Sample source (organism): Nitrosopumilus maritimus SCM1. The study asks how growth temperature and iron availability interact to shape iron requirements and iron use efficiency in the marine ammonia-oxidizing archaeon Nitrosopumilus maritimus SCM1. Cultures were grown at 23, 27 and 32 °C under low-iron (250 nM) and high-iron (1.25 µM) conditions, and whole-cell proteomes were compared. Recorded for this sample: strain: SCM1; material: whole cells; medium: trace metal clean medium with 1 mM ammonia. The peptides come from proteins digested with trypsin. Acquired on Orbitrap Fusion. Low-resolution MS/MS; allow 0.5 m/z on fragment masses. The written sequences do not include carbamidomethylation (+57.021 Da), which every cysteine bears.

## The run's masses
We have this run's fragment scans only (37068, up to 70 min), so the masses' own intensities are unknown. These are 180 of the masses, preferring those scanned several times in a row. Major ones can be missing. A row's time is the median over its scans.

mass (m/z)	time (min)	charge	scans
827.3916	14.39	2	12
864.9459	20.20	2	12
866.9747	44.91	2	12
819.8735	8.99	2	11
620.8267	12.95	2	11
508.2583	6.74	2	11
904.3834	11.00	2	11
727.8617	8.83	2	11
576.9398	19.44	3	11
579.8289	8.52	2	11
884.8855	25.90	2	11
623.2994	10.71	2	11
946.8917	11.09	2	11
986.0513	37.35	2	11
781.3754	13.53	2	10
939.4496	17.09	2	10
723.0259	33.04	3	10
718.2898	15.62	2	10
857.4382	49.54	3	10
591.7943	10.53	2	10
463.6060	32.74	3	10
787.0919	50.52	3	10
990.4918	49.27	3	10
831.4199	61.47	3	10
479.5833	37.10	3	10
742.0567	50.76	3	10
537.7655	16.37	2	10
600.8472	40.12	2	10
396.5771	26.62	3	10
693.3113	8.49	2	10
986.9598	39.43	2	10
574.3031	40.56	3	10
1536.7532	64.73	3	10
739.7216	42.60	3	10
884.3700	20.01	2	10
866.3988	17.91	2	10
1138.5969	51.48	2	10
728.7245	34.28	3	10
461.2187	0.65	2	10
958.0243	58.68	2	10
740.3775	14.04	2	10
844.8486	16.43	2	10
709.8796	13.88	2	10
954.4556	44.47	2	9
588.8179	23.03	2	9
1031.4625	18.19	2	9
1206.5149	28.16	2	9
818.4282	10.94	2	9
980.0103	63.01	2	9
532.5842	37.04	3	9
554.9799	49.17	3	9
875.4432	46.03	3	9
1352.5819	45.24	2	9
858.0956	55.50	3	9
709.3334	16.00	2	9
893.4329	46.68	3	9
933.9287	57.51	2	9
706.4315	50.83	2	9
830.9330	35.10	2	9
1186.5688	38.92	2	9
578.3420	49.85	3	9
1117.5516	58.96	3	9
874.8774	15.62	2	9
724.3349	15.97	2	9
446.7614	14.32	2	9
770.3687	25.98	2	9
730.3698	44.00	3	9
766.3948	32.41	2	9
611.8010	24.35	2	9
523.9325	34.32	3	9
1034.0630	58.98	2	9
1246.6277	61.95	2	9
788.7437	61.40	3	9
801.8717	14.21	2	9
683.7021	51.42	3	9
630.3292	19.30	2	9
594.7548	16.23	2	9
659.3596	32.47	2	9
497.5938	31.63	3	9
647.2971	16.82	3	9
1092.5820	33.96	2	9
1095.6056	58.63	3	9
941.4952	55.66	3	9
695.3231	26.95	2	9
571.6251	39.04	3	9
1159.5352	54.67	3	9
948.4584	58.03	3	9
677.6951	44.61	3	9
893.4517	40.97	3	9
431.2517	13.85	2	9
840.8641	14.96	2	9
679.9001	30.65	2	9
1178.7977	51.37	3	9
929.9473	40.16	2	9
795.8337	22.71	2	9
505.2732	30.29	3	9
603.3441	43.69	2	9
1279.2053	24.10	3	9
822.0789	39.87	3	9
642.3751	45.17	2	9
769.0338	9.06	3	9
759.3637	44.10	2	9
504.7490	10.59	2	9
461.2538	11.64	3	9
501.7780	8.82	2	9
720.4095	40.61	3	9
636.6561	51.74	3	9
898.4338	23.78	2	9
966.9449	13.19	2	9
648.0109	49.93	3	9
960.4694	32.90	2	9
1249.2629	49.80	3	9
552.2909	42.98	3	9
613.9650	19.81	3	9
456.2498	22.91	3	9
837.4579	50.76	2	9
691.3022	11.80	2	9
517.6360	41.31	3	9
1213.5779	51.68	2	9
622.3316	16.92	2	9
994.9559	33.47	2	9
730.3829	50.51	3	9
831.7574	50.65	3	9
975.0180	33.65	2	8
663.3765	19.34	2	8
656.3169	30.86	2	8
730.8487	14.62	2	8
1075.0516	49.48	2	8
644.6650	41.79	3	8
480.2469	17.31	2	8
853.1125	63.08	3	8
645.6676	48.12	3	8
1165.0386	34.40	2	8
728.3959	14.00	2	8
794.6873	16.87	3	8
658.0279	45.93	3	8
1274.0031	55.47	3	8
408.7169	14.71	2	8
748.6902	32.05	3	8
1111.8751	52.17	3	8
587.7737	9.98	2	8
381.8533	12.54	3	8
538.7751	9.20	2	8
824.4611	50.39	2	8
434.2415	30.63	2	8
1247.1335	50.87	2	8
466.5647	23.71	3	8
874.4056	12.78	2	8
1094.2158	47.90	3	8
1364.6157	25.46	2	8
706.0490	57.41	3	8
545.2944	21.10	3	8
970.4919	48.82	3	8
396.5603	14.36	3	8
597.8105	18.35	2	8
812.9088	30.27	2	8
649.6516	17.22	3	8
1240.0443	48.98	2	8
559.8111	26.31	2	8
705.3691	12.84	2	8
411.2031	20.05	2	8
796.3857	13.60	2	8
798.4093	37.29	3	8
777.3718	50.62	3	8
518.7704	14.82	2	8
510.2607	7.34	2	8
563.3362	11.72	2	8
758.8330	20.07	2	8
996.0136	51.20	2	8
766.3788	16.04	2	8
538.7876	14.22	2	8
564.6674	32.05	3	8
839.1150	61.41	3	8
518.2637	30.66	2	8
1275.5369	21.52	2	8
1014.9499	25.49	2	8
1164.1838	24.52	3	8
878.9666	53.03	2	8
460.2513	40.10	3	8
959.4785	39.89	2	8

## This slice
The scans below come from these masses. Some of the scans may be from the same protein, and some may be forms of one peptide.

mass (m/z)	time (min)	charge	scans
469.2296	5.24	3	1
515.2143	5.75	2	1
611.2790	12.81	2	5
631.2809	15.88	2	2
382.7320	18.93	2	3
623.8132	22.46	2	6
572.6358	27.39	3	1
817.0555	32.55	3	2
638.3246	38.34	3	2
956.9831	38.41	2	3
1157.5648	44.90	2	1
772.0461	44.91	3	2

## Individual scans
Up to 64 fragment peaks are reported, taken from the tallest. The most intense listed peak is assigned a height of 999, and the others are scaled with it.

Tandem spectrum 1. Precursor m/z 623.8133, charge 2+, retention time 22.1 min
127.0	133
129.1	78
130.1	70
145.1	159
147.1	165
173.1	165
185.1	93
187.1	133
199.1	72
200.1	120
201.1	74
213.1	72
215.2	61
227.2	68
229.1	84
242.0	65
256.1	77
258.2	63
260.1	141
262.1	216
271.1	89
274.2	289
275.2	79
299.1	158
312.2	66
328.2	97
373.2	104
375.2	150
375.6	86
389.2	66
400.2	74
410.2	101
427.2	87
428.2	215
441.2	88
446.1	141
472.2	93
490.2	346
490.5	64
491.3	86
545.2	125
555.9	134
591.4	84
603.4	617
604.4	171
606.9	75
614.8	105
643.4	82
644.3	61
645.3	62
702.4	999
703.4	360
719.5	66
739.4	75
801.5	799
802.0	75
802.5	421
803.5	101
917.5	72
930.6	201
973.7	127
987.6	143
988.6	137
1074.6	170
Sequence: GDSGEVVIDLDK
Confidence: almost certain
Runners-up: -
Protein: DNA polymerase sliding clamp (pcn, A9A2X4)
Peak identities: y1 +K (147.1); y2 +D (262.1); y3 +L (375.2); y4 +D (490.2); y5 +I (603.4); y6 +V (702.4); y7 +V (801.5); y8 +E (930.6); y9 +G (987.6); y10 +S (1074.6); b2 +GD (173.1); b3 +S (260.1); b5 +GE (446.1); b6 +V (545.2); b7 +V (644.3); y1-H2O (129.1); y4-H2O (472.2); b3-H2O (242.0); b4-H2O (299.1); b5-H2O (428.2); b8-H2O (739.4); a2 (145.1); p-H2O^2 (614.8); y5+i (604.4); y6+i (703.4)

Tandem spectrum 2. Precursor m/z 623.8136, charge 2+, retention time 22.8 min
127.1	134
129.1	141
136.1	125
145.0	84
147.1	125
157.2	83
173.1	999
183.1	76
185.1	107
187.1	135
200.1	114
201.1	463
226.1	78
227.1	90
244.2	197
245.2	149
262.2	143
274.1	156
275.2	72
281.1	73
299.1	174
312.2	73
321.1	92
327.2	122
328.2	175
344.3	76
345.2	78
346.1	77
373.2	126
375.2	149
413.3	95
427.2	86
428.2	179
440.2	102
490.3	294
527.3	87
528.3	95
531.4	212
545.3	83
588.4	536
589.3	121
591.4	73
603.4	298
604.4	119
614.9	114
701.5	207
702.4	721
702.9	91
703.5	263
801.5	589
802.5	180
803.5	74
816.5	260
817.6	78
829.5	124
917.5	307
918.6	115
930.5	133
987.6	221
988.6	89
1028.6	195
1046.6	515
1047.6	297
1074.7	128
Same precursor as scan 1. Shared peaks include scan 1's y3, y4, y5, y6, y7, y8, y9 and y10.
Sequence: GDSGEVVIDLDK
Confidence: almost certain
Runners-up: -
Protein: DNA polymerase sliding clamp (pcn, A9A2X4)
Peak identities: y1 +K (147.1); y2 +D (262.2); y3 +L (375.2); y4 +D (490.3); y5 +I (603.4); y6 +V (702.4); y7 +V (801.5); y8 +E (930.5); y9 +G (987.6); y10 +S (1074.7); b2 +GD (173.1); b6 (545.3); y1-H2O (129.1); y2-H2O (244.2); b4-H2O (299.1); b5-H2O (428.2); b6-H2O (527.3); a2 (145.0); p-H2O^2 (614.9); y5+i (604.4); y7+i (802.5); y9+i (988.6)

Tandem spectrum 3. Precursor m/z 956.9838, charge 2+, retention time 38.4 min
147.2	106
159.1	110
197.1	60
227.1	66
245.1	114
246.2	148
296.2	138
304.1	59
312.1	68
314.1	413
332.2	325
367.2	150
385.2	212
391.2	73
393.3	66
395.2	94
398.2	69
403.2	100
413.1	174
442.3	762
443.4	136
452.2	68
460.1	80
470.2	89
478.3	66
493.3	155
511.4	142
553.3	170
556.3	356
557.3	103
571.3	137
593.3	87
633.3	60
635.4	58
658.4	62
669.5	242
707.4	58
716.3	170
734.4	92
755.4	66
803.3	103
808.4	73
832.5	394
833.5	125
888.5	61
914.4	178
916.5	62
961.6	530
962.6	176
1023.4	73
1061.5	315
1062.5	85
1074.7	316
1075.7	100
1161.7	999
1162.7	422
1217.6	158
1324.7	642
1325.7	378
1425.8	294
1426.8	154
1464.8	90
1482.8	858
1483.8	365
Sequence: EDSVGTYSLEYLNPVVK
Confidence: almost certain
Runners-up: -
Protein: DNA polymerase sliding clamp (pcn, A9A2X4)
Peak identities: y1 +K (147.2); y2 +V (246.2); y4 +PV (442.3); y5 +N (556.3); y6 +L (669.5); y7 +Y (832.5); y8 +E (961.6); y9 +L (1074.7); y10 +S (1161.7); y11 +Y (1324.7); y12 +T (1425.8); y13 +G (1482.8); b2 +ED (245.1); b3 +S (332.2); y13-H2O (1464.8); b2-H2O (227.1); b3-H2O (314.1); b4-H2O (413.1); b5-H2O (470.2); b6-H2O (571.3); b7-H2O (734.4); a3 (304.1); a4 (403.2); y4+i (443.4); y5+i (557.3); y7+i (833.5); y8+i (962.6); y9+i (1075.7); y10+i (1162.7); y11+i (1325.7); y12+i (1426.8); y13+i (1483.8)

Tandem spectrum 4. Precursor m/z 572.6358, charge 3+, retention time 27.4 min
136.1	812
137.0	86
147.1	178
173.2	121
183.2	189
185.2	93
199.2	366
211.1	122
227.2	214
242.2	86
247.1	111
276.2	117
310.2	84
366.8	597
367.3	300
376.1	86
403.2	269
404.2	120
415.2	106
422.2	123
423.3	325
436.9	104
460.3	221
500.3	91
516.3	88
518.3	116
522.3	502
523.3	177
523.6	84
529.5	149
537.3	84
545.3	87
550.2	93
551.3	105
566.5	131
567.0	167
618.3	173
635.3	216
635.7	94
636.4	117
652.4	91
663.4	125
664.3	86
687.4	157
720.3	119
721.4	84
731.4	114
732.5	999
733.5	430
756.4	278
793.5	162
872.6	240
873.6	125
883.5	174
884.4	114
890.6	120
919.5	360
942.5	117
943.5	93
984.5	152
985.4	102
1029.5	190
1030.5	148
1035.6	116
Sequence: IKEEYYGTPIVFEK
Confidence: almost certain
Runners-up: -
Protein: UDP-N-acetylglucosamine 2-epimerase domain-containing protein (Nmar_0139, A9A1R8)
Peak identities: y1 +K (147.1); y2 +E (276.2); y3 +F (423.3); y4 +V (522.3); y5 +I (635.3); y6 +P (732.5); y6^2 (366.8); y8 +GT (890.6); b2 +IK (242.2); b4 +EE (500.3); b5 +Y (663.4); b7 +YG (883.5); b8 +T (984.5); p-H2O^3 (567.0); immonium Y (136.1); y4+i (523.3); y6+i (733.5); b7+i (884.4); b8+i (985.4)

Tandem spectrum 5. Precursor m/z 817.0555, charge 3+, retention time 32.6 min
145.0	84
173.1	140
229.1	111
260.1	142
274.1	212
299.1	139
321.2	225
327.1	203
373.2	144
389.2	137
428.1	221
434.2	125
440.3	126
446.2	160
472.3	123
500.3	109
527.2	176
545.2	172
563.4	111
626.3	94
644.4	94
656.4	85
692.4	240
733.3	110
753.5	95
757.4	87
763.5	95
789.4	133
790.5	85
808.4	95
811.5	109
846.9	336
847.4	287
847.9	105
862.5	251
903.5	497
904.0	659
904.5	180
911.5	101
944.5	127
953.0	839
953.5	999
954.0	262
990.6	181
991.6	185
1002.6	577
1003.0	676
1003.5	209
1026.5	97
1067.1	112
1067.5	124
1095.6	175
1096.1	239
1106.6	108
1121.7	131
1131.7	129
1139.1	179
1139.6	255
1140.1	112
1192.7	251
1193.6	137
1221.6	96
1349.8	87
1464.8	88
Relative to scan 2, this peptide measures about 1202.53 Da heavier. Shared peaks include that scan's b2 and b6. Shifted by that mass: that scan's y1 to 1349.8 (y12 here), y2 to 1464.8 (y13 here).
Sequence: GDSGEVVIDLDKDDEGIEEISSK
Confidence: almost certain
Runners-up: -
Protein: DNA polymerase sliding clamp (pcn, A9A2X4)
Peak identities: y3 +SSK (321.2); y4 +I (434.2); y5 +E (563.4); y6 +E (692.4); y8 +GI (862.5); y9 +E (991.6); y10 +D (1106.6); y11 +D (1221.6); y12 +K (1349.8); y13 +D (1464.8); y14^2 +L (789.4); y15^2 +D (846.9); y16^2 +I (903.5); y17^2 +V (953.0); y18^2 +V (1002.6); y19^2 +E (1067.5); y20^2 +G (1095.6); y21^2 +S (1139.1); b2 +GD (173.1); b3 +S (260.1); b5 +GE (446.2); b6 +V (545.2); b7 +V (644.4); b8 +I (757.4); b4-H2O (299.1); b5-H2O (428.1); b6-H2O (527.2); b7-H2O (626.3); a2 (145.0); p-H2O^3 (811.5)

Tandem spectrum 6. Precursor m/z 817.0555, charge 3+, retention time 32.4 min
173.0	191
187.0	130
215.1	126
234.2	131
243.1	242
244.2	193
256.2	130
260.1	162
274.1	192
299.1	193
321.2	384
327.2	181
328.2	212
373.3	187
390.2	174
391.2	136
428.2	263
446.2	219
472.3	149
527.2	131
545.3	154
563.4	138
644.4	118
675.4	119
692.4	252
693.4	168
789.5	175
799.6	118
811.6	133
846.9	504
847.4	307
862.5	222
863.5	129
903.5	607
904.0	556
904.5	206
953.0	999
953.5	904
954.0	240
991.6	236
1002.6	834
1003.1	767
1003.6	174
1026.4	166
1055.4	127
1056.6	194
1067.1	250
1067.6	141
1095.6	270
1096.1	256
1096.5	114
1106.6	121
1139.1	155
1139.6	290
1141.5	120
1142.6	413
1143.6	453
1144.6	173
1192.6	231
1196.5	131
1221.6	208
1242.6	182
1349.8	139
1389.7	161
The same precursor as scan 5 and at about the same time. Shared peaks include that scan's y14^2, y15^2, y16^2, y17^2, y18^2, y19^2, y20^2 and y21^2.
Sequence: GDSGEVVIDLDKDDEGIEEISSK
Confidence: almost certain
Runners-up: -
Protein: DNA polymerase sliding clamp (pcn, A9A2X4)
Peak identities: y2 +SK (234.2); y3 +S (321.2); y5 +EI (563.4); y6 +E (692.4); y8 +GI (862.5); y9 +E (991.6); y10 +D (1106.6); y11 +D (1221.6); y12 +K (1349.8); y14^2 +LD (789.5); y15^2 +D (846.9); y16^2 +I (903.5); y17^2 +V (953.0); y18^2 +V (1002.6); y19^2 +E (1067.1); y20^2 +G (1095.6); y21^2 +S (1139.1); y22^2 +D (1196.5); b2 +GD (173.0); b3 +S (260.1); b5 +GE (446.2); b6 +V (545.3); b7 +V (644.4); b4-H2O (299.1); b5-H2O (428.2); b6-H2O (527.2); y12^2 or y6-NH3 (675.4); y8+i (863.5)

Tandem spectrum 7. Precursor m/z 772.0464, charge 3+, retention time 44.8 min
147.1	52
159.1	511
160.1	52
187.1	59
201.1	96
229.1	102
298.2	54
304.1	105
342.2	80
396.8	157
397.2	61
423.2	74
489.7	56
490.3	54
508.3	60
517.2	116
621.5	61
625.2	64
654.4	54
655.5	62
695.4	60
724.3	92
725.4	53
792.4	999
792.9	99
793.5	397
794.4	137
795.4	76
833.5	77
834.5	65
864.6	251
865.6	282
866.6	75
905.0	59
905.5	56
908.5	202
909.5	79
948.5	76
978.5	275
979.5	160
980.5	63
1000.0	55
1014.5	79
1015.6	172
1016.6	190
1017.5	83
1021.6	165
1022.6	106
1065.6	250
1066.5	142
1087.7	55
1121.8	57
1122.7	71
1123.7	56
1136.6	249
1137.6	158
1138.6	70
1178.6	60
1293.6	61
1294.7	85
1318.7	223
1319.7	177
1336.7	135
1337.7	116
Sequence: GMDPSHVALIDISWPNSAFEK
Confidence: almost certain
Runners-up: -
Protein: DNA polymerase sliding clamp (pcn, A9A2X4)
Peak identities: y1 +K (147.1); y3 +FE (423.2); y6 +NSA (695.4); y7 +P (792.4); y7^2 (396.8); y8 +W (978.5); y8^2 (489.7); y9 +S (1065.6); y10 +I (1178.6); y11 +D (1293.6); b3 +GMD (304.1); b4^2 +P (201.1); b6 +SH (625.2); b7 +V (724.3); b9 +AL (908.5); b10 +I (1021.6); b11 +D (1136.6); b13 +IS (1336.7); y16-H2O^2 (905.0); b13-H2O (1318.7); immonium W (159.1); b7+i (725.4); b9+i (909.5); y8+i (979.5); b10+i (1022.6); y9+i (1066.5); b11+i (1137.6); b13-H2O+i (1319.7); b13+i (1337.7)

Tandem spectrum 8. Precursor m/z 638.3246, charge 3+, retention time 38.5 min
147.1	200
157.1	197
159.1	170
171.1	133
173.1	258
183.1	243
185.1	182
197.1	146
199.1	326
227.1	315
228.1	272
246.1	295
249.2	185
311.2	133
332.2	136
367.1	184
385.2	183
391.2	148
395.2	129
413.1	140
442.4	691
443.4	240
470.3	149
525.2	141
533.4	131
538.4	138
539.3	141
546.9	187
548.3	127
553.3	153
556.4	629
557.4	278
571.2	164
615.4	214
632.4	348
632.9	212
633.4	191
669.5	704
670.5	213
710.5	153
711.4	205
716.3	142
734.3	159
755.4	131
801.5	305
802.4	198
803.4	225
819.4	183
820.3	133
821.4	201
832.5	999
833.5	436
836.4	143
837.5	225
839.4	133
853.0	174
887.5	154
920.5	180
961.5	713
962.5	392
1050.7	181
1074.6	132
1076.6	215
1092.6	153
The same neutral mass as scan 3, at another charge and at about the same time. Recurring here: that scan's y1, y2, y4, y5, y6, y7, y8 and y9.
Sequence: EDSVGTYSLEYLNPVVK
Confidence: almost certain
Runners-up: -
Protein: DNA polymerase sliding clamp (pcn, A9A2X4)
Peak identities: y1 +K (147.1); y2 +V (246.1); y3^2 +V (173.1); y4 +P (442.4); y5 +N (556.4); y6 +L (669.5); y7 +Y (832.5); y8 +E (961.5); y9 +L (1074.6); b3 +EDS (332.2); b8 (839.4); y5-NH3 (539.3); b2-H2O (227.1); b5-H2O (470.3); b7-H2O (734.3); b8-H2O (821.4); p-H2O^3 (632.4); y4+i (443.4); y5+i (557.4); y6+i (670.5); y7+i (833.5); y8+i (962.5)

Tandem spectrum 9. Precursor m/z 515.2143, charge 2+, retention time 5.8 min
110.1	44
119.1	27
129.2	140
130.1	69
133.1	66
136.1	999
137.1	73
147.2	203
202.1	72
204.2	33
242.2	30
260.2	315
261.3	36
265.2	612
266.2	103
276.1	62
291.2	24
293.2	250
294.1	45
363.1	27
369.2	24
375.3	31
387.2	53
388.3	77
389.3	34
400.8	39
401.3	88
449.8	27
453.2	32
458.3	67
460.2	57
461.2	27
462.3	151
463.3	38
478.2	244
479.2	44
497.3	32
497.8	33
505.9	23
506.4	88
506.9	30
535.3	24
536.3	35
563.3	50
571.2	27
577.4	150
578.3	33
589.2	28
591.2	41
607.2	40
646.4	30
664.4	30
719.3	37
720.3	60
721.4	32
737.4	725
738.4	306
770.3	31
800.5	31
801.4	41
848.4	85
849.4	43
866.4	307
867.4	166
Sequence: YECDSDIK
Confidence: almost certain
Runners-up: -
Protein: DNA polymerase sliding clamp (pcn, A9A2X4)
Peak identities: y1 +K (147.2); y2 +I (260.2); y3 +D (375.3); y4 +S (462.3); y5 +D (577.4); y6 +C (737.4); y7 +E (866.4); b2 +YE (293.2); b3 +C (453.2); b6 +DSD (770.3); y1-H2O (129.2); y2-H2O (242.2); y6-H2O (719.3); y6-NH3 (720.3); y7-H2O (848.4); a2 (265.2); p-H2O^2 (506.4); y4+i (463.3); y5+i (578.3); y6-NH3+i (721.4); y6+i (738.4); y7+i (867.4)

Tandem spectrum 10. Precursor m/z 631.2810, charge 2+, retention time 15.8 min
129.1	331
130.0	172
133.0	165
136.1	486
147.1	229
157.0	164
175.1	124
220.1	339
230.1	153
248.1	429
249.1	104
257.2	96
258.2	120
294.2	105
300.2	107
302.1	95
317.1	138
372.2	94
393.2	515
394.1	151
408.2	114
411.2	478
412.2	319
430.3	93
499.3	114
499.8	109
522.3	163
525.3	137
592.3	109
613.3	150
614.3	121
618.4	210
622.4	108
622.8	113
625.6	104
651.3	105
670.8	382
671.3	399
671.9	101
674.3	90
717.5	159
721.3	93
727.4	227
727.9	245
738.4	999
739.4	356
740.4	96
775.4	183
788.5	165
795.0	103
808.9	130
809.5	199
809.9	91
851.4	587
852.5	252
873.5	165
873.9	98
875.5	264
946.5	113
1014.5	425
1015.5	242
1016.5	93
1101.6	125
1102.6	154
Sequence: CSYISENNFK
Confidence: almost certain
Runners-up: -
Protein: UDP-N-acetylglucosamine 2-epimerase domain-containing protein (Nmar_0139, A9A1R8)
Peak identities: y1 +K (147.1); y2 +F (294.2); y3 +N (408.2); y4 +N (522.3); y5 +E (651.3); y6 +S (738.4); y7 +I (851.4); y8 +Y (1014.5); y9 +S (1101.6); b2 +CS (248.1); b3 +Y (411.2); y1-H2O (129.1); y6-NH3 (721.3); b2-H2O (230.1); b3-H2O (393.2); a1 (133.0); a2 (220.1); p-H2O^2 (622.4); immonium Y (136.1); b3-H2O+i (394.1); y6+i (739.4); y7+i (852.5); y8+i (1015.5)

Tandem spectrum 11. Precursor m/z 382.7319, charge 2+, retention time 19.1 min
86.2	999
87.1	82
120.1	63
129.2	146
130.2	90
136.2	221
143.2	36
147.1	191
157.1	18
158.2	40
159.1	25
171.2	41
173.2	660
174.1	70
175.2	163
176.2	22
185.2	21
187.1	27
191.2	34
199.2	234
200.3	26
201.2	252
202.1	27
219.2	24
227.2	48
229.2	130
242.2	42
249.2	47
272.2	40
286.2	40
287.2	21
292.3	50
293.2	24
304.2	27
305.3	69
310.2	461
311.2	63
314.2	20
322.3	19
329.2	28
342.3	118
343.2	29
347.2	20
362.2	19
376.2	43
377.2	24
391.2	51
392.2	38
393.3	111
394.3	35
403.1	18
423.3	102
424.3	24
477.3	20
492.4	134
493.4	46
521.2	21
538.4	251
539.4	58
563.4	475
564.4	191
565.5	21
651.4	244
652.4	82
Sequence: none found

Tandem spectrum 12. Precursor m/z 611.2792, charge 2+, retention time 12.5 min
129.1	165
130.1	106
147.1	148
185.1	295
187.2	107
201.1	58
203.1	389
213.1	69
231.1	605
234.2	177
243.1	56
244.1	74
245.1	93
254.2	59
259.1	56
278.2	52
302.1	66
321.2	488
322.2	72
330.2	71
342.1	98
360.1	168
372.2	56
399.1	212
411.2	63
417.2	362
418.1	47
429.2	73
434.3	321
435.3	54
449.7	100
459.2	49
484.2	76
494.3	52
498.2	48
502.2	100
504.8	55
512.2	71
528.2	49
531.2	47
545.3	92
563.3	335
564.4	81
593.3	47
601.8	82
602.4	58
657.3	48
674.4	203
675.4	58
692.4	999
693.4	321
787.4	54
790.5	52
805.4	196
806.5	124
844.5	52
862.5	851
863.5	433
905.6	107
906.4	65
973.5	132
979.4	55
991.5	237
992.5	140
Compared with scan 5, the neutral mass is about 1227.60 Da lighter. The peaks in common include scan 5's y3, y4, y5, y6, y8 and y9.
Sequence: DDEGIEEISSK
Confidence: almost certain
Runners-up: -
Protein: DNA polymerase sliding clamp (pcn, A9A2X4)
Peak identities: y1 +K (147.1); y2 +S (234.2); y3 +S (321.2); y4 +I (434.3); y5 +E (563.3); y6 +E (692.4); y7 +I (805.4); y8 +G (862.5); y9 +E (991.5); b2 +DD (231.1); b3 +E (360.1); b4 +G (417.2); y1-H2O (129.1); y6-H2O (674.4); y7-H2O (787.4); y8-H2O (844.5); y9-H2O (973.5); b2-H2O (213.1); b3-H2O (342.1); b4-H2O (399.1); b5-H2O (512.2); a2 (203.1); a5 (502.2); p-H2O^2 (602.4); b4+i (418.1); y4+i (435.3); y5+i (564.4); y6+i (693.4); y7+i (806.5); y8+i (863.5); y9+i (992.5)

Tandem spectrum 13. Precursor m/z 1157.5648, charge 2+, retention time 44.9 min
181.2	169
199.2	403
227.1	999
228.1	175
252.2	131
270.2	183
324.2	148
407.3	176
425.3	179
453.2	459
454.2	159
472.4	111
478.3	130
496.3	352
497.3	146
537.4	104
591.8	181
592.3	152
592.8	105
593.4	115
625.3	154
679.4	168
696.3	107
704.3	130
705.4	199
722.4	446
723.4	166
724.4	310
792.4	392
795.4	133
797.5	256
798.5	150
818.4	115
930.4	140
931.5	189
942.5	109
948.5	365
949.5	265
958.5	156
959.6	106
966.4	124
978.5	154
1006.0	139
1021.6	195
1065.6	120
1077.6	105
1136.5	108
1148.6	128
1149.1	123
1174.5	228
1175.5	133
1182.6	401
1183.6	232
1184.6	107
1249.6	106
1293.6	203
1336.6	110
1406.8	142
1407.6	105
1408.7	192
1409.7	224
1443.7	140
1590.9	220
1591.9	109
The same neutral mass as scan 7, in a different charge state and at about the same time. The peaks in common include that scan's b7, b10, b11, b13, y7, y8, y9 and y11.
Sequence: GMDPSHVALIDISWPNSAFEK
Confidence: almost certain
Runners-up: -
Protein: DNA polymerase sliding clamp (pcn, A9A2X4)
Peak identities: y7 (792.4); y8 +W (978.5); y9 +S (1065.6); y11 +DI (1293.6); y12 +I (1406.8); y14 +AL (1590.9); y18^2 (1006.0); b6 (625.3); b7 +V (724.4); b8 +A (795.4); b10 +LI (1021.6); b11 +D (1136.5); b12 +I (1249.6); b13 +S (1336.6); a7 (696.3); p-H2O^2 (1148.6); y12+i (1407.6); y14+i (1591.9)

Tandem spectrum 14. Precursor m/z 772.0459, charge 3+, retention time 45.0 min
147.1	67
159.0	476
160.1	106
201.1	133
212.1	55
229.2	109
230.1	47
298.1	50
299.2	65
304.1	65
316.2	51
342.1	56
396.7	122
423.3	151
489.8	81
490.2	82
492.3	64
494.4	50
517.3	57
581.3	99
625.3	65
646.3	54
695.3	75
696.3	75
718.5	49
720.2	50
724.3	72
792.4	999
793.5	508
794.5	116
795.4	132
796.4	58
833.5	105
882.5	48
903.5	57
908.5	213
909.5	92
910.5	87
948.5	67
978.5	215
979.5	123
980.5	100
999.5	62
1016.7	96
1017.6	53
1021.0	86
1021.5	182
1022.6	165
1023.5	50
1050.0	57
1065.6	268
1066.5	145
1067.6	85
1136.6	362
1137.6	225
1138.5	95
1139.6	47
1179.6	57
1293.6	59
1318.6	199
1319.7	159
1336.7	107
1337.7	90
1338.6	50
The same neutral mass as scan 13, in a different charge state and at about the same time. Shared peaks include that scan's b8, b10, b11, b13, y7, y8, y9 and y11.
Sequence: GMDPSHVALIDISWPNSAFEK
Confidence: almost certain
Runners-up: -
Protein: DNA polymerase sliding clamp (pcn, A9A2X4)
Peak identities: y1 +K (147.1); y3 +FE (423.3); y3^2 (212.1); y4 +A (494.4); y5 +S (581.3); y6 +N (695.3); y7 +P (792.4); y7^2 (396.7); y8 +W (978.5); y8^2 (489.8); y9 +S (1065.6); y11 +DI (1293.6); b3 +GMD (304.1); b4^2 +P (201.1); b6 +SH (625.3); b7 +V (724.3); b8 +A (795.4); b9 +L (908.5); b10 +I (1021.5); b11 +D (1136.6); b13 +IS (1336.7); b13-H2O (1318.6); immonium W (159.0); y7+i (793.5); b8+i (796.4); b9+i (909.5); y8+i (979.5); y9+i (1066.5); b11+i (1137.6); b13-H2O+i (1319.7); b13+i (1337.7)

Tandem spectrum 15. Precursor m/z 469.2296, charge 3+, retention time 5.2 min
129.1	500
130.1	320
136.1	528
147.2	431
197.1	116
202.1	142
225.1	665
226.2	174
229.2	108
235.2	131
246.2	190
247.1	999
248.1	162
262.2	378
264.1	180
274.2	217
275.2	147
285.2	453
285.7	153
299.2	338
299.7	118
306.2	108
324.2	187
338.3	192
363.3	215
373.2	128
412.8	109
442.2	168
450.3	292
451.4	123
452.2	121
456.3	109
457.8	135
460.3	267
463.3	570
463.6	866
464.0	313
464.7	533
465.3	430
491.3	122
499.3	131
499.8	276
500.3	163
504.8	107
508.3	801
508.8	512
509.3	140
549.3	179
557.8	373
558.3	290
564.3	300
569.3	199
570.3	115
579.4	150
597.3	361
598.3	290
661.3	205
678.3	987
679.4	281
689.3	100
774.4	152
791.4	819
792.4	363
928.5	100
Sequence: QYVSHINNSTDK
Confidence: almost certain
Runners-up: -
Protein: UDP-N-acetylglucosamine 2-epimerase domain-containing protein (Nmar_0139, A9A1R8)
Peak identities: y1 +K (147.2); y2 +D (262.2); y4 +ST (450.3); y5 +N (564.3); y6 +N (678.3); y7 +I (791.4); y8 +H (928.5); y9^2 +S (508.3); y10^2 +V (557.8); y1-H2O (129.1); y6-NH3 (661.3); y7-NH3 (774.4); b2-H2O (274.2); b3-H2O (373.2); b4-H2O (460.3); b5-H2O (597.3); b7-H2O^2 (412.8); a2 (264.1); y3 or a3 (363.3); p-H2O^3 (463.6); immonium Y (136.1); y6+i (679.4); y7+i (792.4)

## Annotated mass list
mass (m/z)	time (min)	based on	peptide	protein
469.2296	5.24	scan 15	QYVSHINNSTDK	UDP-N-acetylglucosamine 2-epimerase domain-containing protein (A9A1R8)
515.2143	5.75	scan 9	YECDSDIK	pcn
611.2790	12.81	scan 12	DDEGIEEISSK	pcn
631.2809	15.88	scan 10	CSYISENNFK	UDP-N-acetylglucosamine 2-epimerase domain-containing protein (A9A1R8)
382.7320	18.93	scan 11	unknown	-
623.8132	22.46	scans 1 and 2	GDSGEVVIDLDK	pcn
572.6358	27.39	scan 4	IKEEYYGTPIVFEK	UDP-N-acetylglucosamine 2-epimerase domain-containing protein (A9A1R8)
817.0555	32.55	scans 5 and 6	GDSGEVVIDLDKDDEGIEEISSK	pcn
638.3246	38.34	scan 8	EDSVGTYSLEYLNPVVK	pcn
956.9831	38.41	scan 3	EDSVGTYSLEYLNPVVK	pcn
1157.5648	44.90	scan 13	GMDPSHVALIDISWPNSAFEK	pcn
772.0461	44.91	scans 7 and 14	GMDPSHVALIDISWPNSAFEK	pcn

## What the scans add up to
- Scans 1, 2, 3, 5, 6, 7, 8, 9, 12, 13 and 14: 6 peptides of DNA polymerase sliding clamp (pcn, A9A2X4). These scans cover residues 40-68 and 168-207 of its 248 residues.
- Scans 4, 10 and 15: 3 peptides of UDP-N-acetylglucosamine 2-epimerase domain-containing protein (Nmar_0139, A9A1R8). These scans cover residues 252-261, 535-548 and 586-597 of its 605 residues.